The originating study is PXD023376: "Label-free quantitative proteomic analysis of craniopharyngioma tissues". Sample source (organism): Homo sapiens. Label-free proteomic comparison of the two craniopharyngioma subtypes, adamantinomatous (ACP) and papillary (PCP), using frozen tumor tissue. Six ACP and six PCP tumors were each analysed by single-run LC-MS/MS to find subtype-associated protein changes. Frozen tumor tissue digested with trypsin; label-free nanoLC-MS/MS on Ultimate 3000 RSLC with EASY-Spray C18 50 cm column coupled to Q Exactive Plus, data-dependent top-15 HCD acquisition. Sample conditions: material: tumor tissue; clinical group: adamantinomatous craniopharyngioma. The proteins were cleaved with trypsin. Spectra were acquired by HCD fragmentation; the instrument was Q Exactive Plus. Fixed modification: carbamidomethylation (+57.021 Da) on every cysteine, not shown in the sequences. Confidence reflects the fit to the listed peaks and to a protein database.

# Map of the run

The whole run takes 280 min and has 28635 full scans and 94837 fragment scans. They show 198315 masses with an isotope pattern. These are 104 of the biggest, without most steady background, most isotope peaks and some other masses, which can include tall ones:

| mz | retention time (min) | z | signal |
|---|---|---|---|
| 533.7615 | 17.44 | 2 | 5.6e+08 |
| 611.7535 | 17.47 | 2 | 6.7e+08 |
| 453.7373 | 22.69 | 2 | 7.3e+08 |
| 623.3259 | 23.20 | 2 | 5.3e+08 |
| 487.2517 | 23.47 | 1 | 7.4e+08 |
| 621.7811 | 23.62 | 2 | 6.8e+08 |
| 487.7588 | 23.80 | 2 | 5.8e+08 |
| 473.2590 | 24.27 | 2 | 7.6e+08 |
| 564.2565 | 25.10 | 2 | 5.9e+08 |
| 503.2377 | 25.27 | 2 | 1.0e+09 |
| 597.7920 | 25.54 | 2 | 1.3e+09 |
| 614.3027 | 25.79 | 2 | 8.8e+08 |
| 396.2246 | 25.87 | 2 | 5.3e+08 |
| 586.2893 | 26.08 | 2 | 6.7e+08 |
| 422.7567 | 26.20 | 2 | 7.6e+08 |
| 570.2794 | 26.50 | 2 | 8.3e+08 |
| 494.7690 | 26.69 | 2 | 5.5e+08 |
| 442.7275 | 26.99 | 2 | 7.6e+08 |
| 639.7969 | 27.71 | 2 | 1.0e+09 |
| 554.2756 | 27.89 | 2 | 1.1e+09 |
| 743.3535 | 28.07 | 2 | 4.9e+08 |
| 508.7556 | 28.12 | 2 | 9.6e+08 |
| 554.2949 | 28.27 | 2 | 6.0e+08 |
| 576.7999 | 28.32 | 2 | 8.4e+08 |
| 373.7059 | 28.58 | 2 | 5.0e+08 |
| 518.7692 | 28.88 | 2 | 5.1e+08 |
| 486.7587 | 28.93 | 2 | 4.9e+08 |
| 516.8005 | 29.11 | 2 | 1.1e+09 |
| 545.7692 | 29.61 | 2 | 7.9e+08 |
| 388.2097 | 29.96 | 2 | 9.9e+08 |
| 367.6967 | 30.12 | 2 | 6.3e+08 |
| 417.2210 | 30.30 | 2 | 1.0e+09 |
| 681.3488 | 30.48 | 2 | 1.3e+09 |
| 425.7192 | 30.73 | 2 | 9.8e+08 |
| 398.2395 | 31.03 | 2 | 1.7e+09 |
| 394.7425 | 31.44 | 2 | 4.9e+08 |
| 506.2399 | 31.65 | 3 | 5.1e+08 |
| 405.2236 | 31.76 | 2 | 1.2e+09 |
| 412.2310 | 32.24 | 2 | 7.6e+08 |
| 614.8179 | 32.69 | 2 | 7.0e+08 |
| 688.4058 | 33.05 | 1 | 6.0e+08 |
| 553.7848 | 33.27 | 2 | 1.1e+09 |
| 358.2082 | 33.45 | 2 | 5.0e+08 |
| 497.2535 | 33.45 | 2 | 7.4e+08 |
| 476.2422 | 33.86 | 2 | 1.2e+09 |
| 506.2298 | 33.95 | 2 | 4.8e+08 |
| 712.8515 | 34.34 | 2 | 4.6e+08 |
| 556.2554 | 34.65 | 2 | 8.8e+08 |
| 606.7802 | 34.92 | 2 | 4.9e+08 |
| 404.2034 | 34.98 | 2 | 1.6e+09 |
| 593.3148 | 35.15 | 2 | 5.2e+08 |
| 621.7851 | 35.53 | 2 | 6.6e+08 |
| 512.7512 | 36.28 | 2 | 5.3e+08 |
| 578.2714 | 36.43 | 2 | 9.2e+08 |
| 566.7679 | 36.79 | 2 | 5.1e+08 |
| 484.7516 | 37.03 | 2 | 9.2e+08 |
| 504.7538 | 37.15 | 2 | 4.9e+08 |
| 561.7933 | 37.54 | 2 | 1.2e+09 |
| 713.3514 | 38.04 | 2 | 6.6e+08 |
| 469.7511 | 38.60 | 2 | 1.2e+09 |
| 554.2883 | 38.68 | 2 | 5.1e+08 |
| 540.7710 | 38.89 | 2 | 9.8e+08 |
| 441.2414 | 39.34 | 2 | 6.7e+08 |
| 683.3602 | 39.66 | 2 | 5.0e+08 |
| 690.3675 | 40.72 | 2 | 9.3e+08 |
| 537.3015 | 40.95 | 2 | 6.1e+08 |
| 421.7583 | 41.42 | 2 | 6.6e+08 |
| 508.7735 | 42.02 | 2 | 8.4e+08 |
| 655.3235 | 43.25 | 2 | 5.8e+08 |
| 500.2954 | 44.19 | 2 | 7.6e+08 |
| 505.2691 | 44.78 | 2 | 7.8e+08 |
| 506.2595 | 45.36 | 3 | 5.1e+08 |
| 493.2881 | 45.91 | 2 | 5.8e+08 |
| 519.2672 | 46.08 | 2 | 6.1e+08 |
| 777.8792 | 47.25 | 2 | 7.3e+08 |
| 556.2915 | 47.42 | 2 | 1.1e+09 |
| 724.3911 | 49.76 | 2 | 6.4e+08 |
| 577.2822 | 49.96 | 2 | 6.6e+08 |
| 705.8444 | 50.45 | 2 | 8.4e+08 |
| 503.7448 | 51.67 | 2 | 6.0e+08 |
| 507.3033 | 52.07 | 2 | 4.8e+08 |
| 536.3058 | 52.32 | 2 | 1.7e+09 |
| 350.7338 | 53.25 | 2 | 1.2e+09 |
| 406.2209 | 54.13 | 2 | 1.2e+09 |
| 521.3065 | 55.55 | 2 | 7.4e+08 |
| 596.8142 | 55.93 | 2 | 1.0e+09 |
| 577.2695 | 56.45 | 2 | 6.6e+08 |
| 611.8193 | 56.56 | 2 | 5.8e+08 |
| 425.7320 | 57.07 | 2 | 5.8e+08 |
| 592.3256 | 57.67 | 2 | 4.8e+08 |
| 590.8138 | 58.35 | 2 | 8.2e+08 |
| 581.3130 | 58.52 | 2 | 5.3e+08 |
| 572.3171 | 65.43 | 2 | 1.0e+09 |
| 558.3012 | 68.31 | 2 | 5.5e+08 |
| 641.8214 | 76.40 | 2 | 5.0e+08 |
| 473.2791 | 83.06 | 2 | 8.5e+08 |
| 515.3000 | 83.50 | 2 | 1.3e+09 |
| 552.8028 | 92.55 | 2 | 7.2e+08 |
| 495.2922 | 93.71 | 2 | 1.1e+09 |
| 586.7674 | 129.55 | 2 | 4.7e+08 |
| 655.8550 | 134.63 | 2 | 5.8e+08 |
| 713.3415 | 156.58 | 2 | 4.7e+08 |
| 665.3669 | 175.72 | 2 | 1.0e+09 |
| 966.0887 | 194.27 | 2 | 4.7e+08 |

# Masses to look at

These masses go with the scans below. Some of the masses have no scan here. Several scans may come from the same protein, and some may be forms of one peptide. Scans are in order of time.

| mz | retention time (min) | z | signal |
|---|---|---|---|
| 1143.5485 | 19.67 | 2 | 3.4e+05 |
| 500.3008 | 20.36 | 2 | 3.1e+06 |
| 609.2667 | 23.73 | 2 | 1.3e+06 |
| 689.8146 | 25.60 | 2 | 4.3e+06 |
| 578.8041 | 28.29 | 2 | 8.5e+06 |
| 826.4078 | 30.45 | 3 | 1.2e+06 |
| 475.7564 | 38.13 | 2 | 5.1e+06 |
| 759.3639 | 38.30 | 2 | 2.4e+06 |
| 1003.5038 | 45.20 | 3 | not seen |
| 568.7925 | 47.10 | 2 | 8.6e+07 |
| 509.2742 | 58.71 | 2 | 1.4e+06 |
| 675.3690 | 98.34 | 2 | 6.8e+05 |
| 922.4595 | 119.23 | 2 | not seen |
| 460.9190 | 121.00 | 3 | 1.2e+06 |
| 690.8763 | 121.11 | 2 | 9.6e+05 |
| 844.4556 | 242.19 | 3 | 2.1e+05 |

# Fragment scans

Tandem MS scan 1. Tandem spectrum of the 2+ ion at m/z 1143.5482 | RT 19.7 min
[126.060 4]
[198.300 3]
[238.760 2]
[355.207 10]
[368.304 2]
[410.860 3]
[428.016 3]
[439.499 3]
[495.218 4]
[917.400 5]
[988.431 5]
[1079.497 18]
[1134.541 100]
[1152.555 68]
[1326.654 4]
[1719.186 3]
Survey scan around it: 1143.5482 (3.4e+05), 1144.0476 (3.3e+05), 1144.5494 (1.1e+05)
Fragment annotation: 1134.541 y10, 1152.555 b9
Best match: HSLHHYTYLPDAM(ox)DLELSK (confidence 60%) or other (confidence 40%)
From: Nebulin (NEB, P20929), if the peptide is right

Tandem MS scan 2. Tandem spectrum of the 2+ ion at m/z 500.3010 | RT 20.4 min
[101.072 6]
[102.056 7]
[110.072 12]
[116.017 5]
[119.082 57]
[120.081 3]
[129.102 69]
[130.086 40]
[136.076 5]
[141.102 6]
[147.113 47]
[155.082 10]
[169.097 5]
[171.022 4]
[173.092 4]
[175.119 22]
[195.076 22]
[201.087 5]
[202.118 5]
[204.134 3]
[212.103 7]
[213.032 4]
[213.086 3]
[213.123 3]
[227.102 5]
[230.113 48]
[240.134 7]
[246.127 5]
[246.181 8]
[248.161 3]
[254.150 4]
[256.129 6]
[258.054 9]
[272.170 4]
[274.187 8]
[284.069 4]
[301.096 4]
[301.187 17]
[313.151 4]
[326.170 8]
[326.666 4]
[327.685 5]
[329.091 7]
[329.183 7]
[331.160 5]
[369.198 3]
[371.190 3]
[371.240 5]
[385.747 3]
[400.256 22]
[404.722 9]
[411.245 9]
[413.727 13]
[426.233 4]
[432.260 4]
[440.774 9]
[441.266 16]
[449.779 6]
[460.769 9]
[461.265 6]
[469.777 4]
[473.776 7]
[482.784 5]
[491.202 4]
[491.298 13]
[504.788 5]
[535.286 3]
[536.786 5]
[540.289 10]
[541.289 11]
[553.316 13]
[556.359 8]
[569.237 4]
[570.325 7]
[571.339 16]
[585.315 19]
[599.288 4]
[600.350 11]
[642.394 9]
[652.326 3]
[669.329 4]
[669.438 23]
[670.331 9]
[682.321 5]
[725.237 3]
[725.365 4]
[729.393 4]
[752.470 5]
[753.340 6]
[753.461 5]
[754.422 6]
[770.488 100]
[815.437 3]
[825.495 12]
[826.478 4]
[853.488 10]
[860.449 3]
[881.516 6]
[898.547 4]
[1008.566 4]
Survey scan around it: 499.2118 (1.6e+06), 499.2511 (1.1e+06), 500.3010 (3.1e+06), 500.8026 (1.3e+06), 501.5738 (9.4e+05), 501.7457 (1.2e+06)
Fragment annotation: 147.113 y1, 246.181 y2, 400.256 y4, 556.359 y5, 669.438 y6, 770.488 y7, 385.747 y7^2, 898.547 y8, 449.779 y8^2, 230.113 b2, 331.160 b3, 600.350 b5, 754.422 b7, 853.488 b8, 129.102 y1-18, 130.086 y1-17, 753.461 y7-17, 881.516 y8-17, 440.774 y8-18^2, 441.266 y8-17^2, 212.103 b2-18, 213.086 b2-17, 313.151 b3-18, 426.233 b4-18, 369.198 b7-17^2, 202.118 a2, 825.495 a8, 491.298 precursor-18^2, 155.082 internal PG, 254.150 internal PGV, 371.240 internal TLR, 101.072 imm(Q)
Best match: TQTLRPGVK (confidence 99%)
From: Non-selective voltage-gated ion channel VDAC2 (VDAC2, P45880) (or a close relative)

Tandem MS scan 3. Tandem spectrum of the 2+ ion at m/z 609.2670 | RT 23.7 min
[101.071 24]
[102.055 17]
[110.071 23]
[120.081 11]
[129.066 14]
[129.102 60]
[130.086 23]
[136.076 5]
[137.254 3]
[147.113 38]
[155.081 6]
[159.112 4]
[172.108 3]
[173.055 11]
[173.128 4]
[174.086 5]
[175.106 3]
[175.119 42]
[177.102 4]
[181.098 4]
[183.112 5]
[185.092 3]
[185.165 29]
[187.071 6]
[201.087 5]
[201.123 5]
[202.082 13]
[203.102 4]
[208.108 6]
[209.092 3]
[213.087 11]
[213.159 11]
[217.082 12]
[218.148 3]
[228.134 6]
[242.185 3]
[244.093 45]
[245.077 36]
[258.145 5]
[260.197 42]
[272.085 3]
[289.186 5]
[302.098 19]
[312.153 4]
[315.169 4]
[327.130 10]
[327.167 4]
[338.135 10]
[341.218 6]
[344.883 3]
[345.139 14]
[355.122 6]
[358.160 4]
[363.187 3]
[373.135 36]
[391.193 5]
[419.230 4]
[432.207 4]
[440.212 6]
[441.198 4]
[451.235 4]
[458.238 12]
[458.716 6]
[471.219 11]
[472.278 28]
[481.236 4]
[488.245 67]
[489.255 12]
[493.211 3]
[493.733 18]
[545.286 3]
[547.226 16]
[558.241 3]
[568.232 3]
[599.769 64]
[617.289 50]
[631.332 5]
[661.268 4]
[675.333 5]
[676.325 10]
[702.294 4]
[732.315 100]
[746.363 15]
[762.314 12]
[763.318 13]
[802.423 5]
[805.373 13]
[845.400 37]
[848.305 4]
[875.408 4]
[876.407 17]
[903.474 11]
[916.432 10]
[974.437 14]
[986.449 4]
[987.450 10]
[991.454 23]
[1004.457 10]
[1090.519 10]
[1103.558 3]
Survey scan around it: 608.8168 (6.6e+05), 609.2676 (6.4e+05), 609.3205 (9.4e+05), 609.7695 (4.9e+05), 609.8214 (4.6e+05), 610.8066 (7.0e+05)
Fragment annotation: 175.119 y1, 391.193 y3, 488.245 y4, 617.289 y5, 732.315 y6, 845.400 y7, 974.437 y8, 129.066 b2, 244.093 b3, 373.135 b4, 471.219 y4-17, 355.122 b4-18, 101.071 a2, 345.139 a4, 302.098 internal GDE, 358.160 internal DEI, 102.055 imm(E)
Best match: AGDEIDEPSER (confidence 99%)
From: Zinc finger protein 512 (ZNF512, Q96ME7)

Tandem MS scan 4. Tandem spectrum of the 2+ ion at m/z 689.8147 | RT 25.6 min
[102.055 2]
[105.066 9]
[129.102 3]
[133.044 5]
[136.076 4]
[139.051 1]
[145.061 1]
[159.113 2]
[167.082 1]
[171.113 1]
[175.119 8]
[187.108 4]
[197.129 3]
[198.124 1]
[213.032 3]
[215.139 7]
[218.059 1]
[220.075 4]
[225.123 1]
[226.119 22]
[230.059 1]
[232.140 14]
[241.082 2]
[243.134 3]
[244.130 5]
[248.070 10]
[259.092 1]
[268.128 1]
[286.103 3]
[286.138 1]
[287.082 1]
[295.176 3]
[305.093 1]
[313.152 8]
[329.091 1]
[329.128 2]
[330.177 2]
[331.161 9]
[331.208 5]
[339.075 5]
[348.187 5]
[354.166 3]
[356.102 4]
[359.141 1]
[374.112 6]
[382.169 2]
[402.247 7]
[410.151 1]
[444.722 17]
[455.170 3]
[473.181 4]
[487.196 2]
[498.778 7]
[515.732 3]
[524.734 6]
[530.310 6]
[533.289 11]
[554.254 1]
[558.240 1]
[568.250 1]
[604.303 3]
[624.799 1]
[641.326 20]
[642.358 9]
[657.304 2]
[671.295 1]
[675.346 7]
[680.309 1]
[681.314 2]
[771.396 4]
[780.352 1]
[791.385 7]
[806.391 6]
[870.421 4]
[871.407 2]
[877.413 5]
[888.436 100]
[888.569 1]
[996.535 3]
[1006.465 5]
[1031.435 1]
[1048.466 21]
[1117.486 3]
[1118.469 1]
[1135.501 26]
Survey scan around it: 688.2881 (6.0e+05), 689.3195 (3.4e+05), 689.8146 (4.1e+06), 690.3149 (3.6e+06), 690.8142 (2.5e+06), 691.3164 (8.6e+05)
Fragment annotation: 175.119 y1, 232.140 y2, 331.208 y3, 402.247 y4, 530.310 y5, 791.385 y7, 888.436 y8, 444.722 y8^2, 1048.466 y9, 524.734 y9^2, 1135.501 y10, 568.250 y10^2, 145.061 b2, 244.130 b3, 331.161 b4, 870.421 y8-18, 871.407 y8-17, 1031.435 y9-17, 515.732 y9-18^2, 1117.486 y10-18, 1118.469 y10-17, 226.119 b3-18, 313.152 b4-18, 473.181 b5-18, 159.113 internal SV-28, 171.113 internal AV, 187.108 internal SV, 220.075 internal SC-28, 230.059 internal SC-18, 248.070 internal SC, 359.141 internal CPT, 487.196 internal PTCQ, 657.304 internal PTCQAV, 133.044 imm(C(cam))
Best match: GSVSCPTCQAVGR (confidence 99%)
From: Zinc finger protein 512 (ZNF512, Q96ME7)

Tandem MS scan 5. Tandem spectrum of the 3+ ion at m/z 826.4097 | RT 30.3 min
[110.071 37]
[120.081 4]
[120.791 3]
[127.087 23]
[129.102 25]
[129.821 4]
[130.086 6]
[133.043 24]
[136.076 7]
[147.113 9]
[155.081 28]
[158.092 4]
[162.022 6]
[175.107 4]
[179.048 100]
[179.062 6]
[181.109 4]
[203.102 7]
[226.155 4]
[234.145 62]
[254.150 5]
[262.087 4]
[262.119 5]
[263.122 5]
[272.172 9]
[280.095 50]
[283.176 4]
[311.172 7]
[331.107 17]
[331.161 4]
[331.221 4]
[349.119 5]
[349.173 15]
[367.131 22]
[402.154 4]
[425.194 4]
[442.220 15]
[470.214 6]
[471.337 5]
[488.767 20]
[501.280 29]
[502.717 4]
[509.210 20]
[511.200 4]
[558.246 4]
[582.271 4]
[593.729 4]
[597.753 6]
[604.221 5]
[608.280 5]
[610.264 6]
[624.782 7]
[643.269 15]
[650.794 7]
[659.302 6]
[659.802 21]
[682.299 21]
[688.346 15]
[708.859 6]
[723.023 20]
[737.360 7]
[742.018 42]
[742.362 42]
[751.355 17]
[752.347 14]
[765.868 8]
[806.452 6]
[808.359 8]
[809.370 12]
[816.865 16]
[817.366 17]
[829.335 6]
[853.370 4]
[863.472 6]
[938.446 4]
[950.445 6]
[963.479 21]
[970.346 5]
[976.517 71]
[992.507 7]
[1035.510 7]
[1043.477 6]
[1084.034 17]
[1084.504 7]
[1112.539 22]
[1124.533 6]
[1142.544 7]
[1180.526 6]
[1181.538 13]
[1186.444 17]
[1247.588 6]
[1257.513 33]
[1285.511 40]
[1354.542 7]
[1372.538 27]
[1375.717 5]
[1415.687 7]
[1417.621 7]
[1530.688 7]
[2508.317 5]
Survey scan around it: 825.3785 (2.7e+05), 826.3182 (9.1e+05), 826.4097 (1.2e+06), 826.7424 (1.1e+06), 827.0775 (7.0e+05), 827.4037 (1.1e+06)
Fragment annotation: 272.172 y2, 806.452 y8, 863.472 y9, 976.517 y10, 488.767 y10^2, 765.868 y16^2, 963.479 y20^2, 1035.510 y22^2, 1084.034 y23^2, 1112.539 y24^2, 155.081 b2, 254.150 b3, 311.172 b4, 751.355 b17^2, 158.092 y1-17, 127.087 a2, 226.155 a3, 283.176 a4, 110.071 imm(H)
Best match: GPVGPSGPP(ox)GKDGTSGHP(ox)GPIGPP(ox)GPR (confidence 35%) or other (confidence 65%)
From: Collagen alpha-1(III) chain (COL3A1, P02461), if the peptide is right

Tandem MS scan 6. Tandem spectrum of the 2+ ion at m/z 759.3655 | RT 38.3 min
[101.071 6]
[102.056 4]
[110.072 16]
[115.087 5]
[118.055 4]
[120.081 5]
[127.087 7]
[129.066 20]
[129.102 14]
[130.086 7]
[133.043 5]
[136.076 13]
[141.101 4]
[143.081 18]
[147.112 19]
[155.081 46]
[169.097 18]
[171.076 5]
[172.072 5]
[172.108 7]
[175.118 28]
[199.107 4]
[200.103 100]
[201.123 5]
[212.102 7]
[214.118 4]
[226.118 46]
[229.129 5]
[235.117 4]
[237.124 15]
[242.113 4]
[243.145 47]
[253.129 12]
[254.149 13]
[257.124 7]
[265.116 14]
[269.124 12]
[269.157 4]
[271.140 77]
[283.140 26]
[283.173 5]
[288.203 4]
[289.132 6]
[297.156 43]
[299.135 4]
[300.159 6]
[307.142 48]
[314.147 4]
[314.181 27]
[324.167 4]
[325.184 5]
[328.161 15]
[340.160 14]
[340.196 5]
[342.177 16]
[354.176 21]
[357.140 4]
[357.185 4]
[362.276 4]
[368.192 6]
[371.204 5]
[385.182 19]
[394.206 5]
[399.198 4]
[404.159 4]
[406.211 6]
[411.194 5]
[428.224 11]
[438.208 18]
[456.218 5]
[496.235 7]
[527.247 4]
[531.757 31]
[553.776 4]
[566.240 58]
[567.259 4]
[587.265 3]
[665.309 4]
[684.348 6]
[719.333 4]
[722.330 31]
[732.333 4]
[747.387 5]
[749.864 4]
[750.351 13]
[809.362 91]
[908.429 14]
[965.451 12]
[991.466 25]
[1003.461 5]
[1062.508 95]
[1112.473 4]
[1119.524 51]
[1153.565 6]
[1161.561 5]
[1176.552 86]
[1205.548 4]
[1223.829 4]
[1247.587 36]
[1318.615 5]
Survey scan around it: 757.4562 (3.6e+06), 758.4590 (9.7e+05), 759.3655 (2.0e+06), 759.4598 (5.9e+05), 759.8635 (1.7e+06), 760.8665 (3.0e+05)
Fragment annotation: 147.112 y1, 307.142 y2, 406.211 y3, 566.240 y4, 665.309 y5, 722.330 y6, 809.362 y7, 908.429 y8, 965.451 y9, 1062.508 y10, 531.757 y10^2, 1119.524 y11, 1176.552 y12, 1247.587 y13, 1318.615 y14, 129.066 b2, 200.103 b3, 271.140 b4, 342.177 b5, 399.198 b6, 456.218 b7, 129.102 y1-18, 130.086 y1-17, 289.132 y2-18, 253.129 b4-18, 324.167 b5-18, 438.208 b7-18, 101.071 a2, 172.108 a3, 243.145 a4, 314.181 a5, 371.204 a6, 428.224 a7, 750.351 precursor-18^2, 115.087 internal AA-28, 127.087 internal GP-28, 143.081 internal AA, 155.081 internal GP, 212.102 internal GGP, 214.118 internal AAA, 254.149 internal PGV, 257.124 internal AAGG, 269.124 internal GGPG, 283.140 internal AGGP, 404.159 internal SGVC, 133.043 imm(C(cam))
Best match: AGAAAGGPGVSGVCVCK (confidence 99%)
From: Insulin-like growth factor-binding protein 7 (IGFBP7, Q16270)

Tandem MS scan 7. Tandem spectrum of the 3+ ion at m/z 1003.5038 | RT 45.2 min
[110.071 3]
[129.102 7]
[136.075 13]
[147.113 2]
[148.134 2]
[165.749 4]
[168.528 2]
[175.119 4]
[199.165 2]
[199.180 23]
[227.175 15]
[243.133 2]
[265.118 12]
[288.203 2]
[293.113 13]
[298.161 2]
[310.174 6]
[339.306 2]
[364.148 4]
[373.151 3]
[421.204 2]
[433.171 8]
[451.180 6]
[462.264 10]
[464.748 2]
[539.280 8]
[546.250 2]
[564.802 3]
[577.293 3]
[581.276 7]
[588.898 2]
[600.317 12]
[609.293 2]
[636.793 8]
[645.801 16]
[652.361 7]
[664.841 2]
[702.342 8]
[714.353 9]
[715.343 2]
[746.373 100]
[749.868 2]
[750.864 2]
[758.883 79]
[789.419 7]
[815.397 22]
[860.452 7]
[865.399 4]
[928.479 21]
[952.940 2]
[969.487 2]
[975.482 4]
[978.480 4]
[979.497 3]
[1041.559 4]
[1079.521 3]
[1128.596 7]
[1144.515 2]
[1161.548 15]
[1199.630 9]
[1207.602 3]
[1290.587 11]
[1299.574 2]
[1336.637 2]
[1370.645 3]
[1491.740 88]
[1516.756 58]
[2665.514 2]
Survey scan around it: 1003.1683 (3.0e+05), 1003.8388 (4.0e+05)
Fragment annotation: none
Best match: no confident match

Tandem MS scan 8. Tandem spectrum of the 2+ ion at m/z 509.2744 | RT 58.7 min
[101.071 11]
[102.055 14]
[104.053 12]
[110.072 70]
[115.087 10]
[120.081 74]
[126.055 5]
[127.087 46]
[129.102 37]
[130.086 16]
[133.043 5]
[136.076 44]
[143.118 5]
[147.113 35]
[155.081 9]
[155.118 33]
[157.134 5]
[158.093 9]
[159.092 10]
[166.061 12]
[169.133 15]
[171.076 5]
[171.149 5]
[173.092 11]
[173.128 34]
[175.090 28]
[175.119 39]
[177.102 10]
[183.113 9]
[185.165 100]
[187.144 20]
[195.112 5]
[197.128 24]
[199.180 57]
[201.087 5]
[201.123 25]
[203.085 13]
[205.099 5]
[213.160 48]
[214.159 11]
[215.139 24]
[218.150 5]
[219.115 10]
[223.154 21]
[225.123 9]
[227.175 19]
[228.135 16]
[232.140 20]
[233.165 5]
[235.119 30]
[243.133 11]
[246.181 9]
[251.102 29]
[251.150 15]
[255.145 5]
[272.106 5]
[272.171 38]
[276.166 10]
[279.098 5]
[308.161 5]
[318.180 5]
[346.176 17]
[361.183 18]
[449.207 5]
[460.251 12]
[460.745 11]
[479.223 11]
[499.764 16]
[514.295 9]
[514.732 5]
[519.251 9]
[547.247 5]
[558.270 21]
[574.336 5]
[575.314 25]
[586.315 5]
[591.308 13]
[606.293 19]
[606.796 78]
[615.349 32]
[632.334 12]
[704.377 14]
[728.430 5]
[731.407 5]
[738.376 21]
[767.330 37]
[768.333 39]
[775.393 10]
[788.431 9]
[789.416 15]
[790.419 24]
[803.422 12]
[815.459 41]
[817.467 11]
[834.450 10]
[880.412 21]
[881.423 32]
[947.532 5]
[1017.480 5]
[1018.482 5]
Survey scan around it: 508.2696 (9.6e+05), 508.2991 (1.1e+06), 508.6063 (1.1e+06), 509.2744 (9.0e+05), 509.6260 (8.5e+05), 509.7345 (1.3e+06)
Fragment annotation: 175.119 y1, 272.171 y2, 514.295 y4, 615.349 y5, 728.430 y6, 815.459 y7, 203.085 b2, 158.093 y1-17, 255.145 y2-17, 272.106 b3-18, 175.090 a2, 102.055 imm(E), 104.053 imm(M)
Best match: AMSLTIEPR (confidence 90%)
From: CUB domain-containing protein 1 (CDCP1, Q9H5V8)

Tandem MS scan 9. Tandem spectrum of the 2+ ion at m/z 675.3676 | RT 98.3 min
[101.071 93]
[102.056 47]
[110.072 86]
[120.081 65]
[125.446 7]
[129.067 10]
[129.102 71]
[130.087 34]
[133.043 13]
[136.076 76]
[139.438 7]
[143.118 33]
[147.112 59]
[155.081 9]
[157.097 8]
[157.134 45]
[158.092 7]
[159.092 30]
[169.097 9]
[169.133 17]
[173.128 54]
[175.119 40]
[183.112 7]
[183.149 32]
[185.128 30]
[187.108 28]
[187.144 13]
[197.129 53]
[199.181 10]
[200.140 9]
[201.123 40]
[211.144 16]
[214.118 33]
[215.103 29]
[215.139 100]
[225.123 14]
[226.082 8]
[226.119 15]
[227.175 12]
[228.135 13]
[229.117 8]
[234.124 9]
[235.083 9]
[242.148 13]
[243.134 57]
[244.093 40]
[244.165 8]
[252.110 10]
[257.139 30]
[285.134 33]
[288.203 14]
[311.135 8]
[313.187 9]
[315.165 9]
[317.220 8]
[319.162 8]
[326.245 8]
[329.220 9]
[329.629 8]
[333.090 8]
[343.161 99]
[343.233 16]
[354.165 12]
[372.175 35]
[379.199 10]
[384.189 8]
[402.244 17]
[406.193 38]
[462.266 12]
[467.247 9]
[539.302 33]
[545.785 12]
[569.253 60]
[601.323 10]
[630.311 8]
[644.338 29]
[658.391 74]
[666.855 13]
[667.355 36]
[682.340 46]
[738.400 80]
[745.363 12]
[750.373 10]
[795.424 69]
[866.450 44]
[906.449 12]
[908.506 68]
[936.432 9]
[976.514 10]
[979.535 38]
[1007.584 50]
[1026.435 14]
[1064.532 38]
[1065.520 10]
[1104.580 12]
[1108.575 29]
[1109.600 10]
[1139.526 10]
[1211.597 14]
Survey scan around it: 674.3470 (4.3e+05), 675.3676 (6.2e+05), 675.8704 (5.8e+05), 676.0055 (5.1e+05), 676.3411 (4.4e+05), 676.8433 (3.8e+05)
Fragment annotation: 147.112 y1, 319.162 y3, 406.193 y4, 569.253 y5, 682.340 y6, 795.424 y7, 908.506 y8, 1007.584 y9, 215.103 b2, 343.161 b3, 129.102 y1-18, 130.087 y1-17, 187.108 a2, 315.165 a3, 666.855 precursor-17^2, 326.245 internal VII, 101.071 imm(Q), 136.076 imm(Y)
Best match: VDQVIILYSGDK (confidence 99%)
From: Coxsackievirus and adenovirus receptor (CXADR, P78310)

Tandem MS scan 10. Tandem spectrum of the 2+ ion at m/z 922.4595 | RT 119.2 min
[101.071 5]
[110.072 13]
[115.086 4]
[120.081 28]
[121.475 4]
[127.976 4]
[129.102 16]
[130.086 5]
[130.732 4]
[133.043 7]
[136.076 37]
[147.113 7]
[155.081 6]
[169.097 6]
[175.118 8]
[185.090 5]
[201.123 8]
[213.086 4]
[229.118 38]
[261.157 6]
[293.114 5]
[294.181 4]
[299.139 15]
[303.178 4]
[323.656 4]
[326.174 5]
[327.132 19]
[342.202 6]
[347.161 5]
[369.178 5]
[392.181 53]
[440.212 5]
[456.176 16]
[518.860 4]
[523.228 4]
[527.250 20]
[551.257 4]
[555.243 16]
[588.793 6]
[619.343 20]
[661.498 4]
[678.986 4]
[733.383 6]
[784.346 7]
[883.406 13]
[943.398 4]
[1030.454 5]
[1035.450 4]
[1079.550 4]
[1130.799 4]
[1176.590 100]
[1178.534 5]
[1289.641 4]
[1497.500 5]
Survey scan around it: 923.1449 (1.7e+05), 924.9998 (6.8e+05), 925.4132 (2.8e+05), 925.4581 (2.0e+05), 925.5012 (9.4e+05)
Fragment annotation: 147.113 y1, 294.181 y2, 619.343 y5, 733.383 y6, 1176.590 y11, 588.793 y11^2, 229.118 b2, 392.181 b3, 555.243 b4, 129.102 y1-18, 130.086 y1-17, 201.123 a2, 527.250 a4, 155.081 internal PG, 293.114 internal EY, 299.139 internal YY-28, 327.132 internal YY, 440.212 internal NPEV, 456.176 internal EYY, 120.081 imm(F), 136.076 imm(Y)
Best match: VEYYIPGSTTNPEVFK (confidence 99%)
From: CUB domain-containing protein 1 (CDCP1, Q9H5V8)

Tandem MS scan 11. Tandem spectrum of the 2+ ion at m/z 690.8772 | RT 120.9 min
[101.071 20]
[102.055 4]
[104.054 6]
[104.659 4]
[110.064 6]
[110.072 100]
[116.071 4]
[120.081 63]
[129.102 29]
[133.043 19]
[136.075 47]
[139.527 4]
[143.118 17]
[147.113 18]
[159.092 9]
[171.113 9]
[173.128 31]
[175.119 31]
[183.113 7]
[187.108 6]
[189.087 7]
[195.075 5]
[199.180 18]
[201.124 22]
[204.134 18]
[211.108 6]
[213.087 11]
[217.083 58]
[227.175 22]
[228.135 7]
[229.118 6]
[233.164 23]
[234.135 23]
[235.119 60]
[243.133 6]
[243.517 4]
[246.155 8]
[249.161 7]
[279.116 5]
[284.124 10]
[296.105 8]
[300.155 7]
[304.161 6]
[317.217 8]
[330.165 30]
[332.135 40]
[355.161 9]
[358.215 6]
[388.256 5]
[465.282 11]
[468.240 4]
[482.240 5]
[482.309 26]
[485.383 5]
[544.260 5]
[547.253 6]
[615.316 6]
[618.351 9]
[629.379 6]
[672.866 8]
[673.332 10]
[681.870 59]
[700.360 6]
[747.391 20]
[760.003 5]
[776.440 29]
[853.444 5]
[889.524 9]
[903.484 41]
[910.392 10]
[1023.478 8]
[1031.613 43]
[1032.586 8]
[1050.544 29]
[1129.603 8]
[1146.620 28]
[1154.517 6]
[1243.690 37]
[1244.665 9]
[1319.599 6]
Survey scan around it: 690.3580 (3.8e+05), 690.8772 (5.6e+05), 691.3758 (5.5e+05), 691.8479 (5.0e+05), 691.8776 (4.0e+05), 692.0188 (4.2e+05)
Fragment annotation: 175.119 y1, 482.309 y4, 629.379 y5, 776.440 y6, 889.524 y7, 1031.613 y9, 1146.620 y10, 1243.690 y11, 235.119 b2, 465.282 y4-17, 1129.603 y10-17, 332.135 b3-18, 681.870 precursor-18^2, 213.087 internal PD, 284.124 internal PDA, 355.161 internal PDAA, 615.316 internal PDAALF, 110.072 imm(H), 120.081 imm(F)
Best match: HPDAALFFPPLR (confidence 99%)
From: Matrix metalloproteinase-28 (MMP28, Q9H239)

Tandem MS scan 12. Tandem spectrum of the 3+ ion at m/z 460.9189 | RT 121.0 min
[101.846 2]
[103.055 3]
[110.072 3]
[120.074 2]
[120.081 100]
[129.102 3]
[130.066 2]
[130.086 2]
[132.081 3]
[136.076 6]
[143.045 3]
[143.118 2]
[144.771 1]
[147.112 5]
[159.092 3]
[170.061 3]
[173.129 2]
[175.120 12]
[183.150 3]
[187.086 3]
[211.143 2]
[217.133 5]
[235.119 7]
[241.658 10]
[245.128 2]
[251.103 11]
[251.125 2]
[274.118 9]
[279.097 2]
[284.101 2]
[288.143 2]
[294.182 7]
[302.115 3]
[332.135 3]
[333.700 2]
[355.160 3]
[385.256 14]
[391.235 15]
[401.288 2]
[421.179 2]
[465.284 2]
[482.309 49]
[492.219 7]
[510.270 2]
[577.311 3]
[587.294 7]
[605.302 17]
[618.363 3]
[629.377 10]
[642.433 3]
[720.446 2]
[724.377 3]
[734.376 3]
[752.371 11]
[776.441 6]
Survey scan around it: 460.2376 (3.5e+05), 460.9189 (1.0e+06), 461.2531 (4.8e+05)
The same neutral mass as scan 11, at another charge and at about the same time. Recurring here: scan 11's b2, y1, y4, y5 and y6.
Fragment annotation: 175.120 y1, 385.256 y3, 482.309 y4, 241.658 y4^2, 629.377 y5, 776.441 y6, 235.119 b2, 421.179 b4, 492.219 b5, 605.302 b6, 752.371 b7, 465.284 y4-17, 332.135 b3-18, 587.294 b6-18, 577.311 a6, 724.377 a7, 183.150 internal PL-28, 211.143 internal PL, 217.133 internal FP-28, 245.128 internal FP, 355.160 internal PDAA, 110.072 imm(H), 120.081 imm(F)
Best match: HPDAALFFPPLR (confidence 99%)
From: Matrix metalloproteinase-28 (MMP28, Q9H239)

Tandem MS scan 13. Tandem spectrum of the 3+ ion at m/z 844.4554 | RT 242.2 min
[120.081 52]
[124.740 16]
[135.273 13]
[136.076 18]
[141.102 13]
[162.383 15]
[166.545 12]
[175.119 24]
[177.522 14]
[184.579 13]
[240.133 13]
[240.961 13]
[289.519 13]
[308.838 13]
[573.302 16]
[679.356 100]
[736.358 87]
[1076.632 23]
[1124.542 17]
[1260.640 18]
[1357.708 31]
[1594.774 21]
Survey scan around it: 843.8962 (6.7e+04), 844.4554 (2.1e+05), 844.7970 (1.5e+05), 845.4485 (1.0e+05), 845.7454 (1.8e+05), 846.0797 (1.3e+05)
Fragment annotation: 175.119 y1, 1260.640 b11, 1357.708 b12, 120.081 imm(F)
Best match: FDILLDDLDTVPVSTLQRTNPR isolated at M+3 (confidence 20%) or TM(ox)QGEGPQLLLSEAVSRAAKAAGAR isolated at M+3 (confidence 5%) or other (confidence 75%)
Different peptides fit this precursor.
From: M-phase phosphoprotein 9 (MPHOSPH9, Q99550), if the peptide is right

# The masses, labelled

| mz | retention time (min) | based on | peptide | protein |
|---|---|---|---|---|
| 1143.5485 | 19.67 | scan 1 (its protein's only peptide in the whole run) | HSLHHYTYLPDAM(ox)DLELSK (uncertain) | NEB, if the peptide is right (rests on one peptide) |
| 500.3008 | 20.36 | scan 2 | TQTLRPGVK | VDAC2 (or a close relative) |
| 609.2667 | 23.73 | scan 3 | AGDEIDEPSER | ZNF512 |
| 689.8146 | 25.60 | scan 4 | GSVSCPTCQAVGR | ZNF512 |
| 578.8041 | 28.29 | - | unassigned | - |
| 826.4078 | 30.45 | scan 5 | GPVGPSGPP(ox)GKDGTSGHP(ox)GPIGPP(ox)GPR (only a guess) | COL3A1, if the peptide is right |
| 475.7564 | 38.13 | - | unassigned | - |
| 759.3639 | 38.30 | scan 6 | AGAAAGGPGVSGVCVCK | IGFBP7 |
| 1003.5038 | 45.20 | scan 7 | unassigned | - |
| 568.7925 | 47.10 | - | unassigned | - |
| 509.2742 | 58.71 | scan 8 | AMSLTIEPR | CDCP1 |
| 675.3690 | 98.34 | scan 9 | VDQVIILYSGDK | CXADR |
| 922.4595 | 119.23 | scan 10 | VEYYIPGSTTNPEVFK | CDCP1 |
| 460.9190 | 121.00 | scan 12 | HPDAALFFPPLR | MMP28 |
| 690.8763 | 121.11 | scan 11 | HPDAALFFPPLR | MMP28 |
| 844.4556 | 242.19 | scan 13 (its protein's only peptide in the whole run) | FDILLDDLDTVPVSTLQRTNPR isolated at M+3 (only a guess) | MPHOSPH9, if the peptide is right (rests on one peptide) |

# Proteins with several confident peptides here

- Scans 3 and 4: 2 peptides of Zinc finger protein 512 (ZNF512, Q96ME7). These scans cover residues 167-179 and 228-238 of its 567 residues.
- Scans 8 and 10: 2 peptides of CUB domain-containing protein 1 (CDCP1, Q9H5V8). These scans cover residues 281-296 and 354-362 of its 836 residues.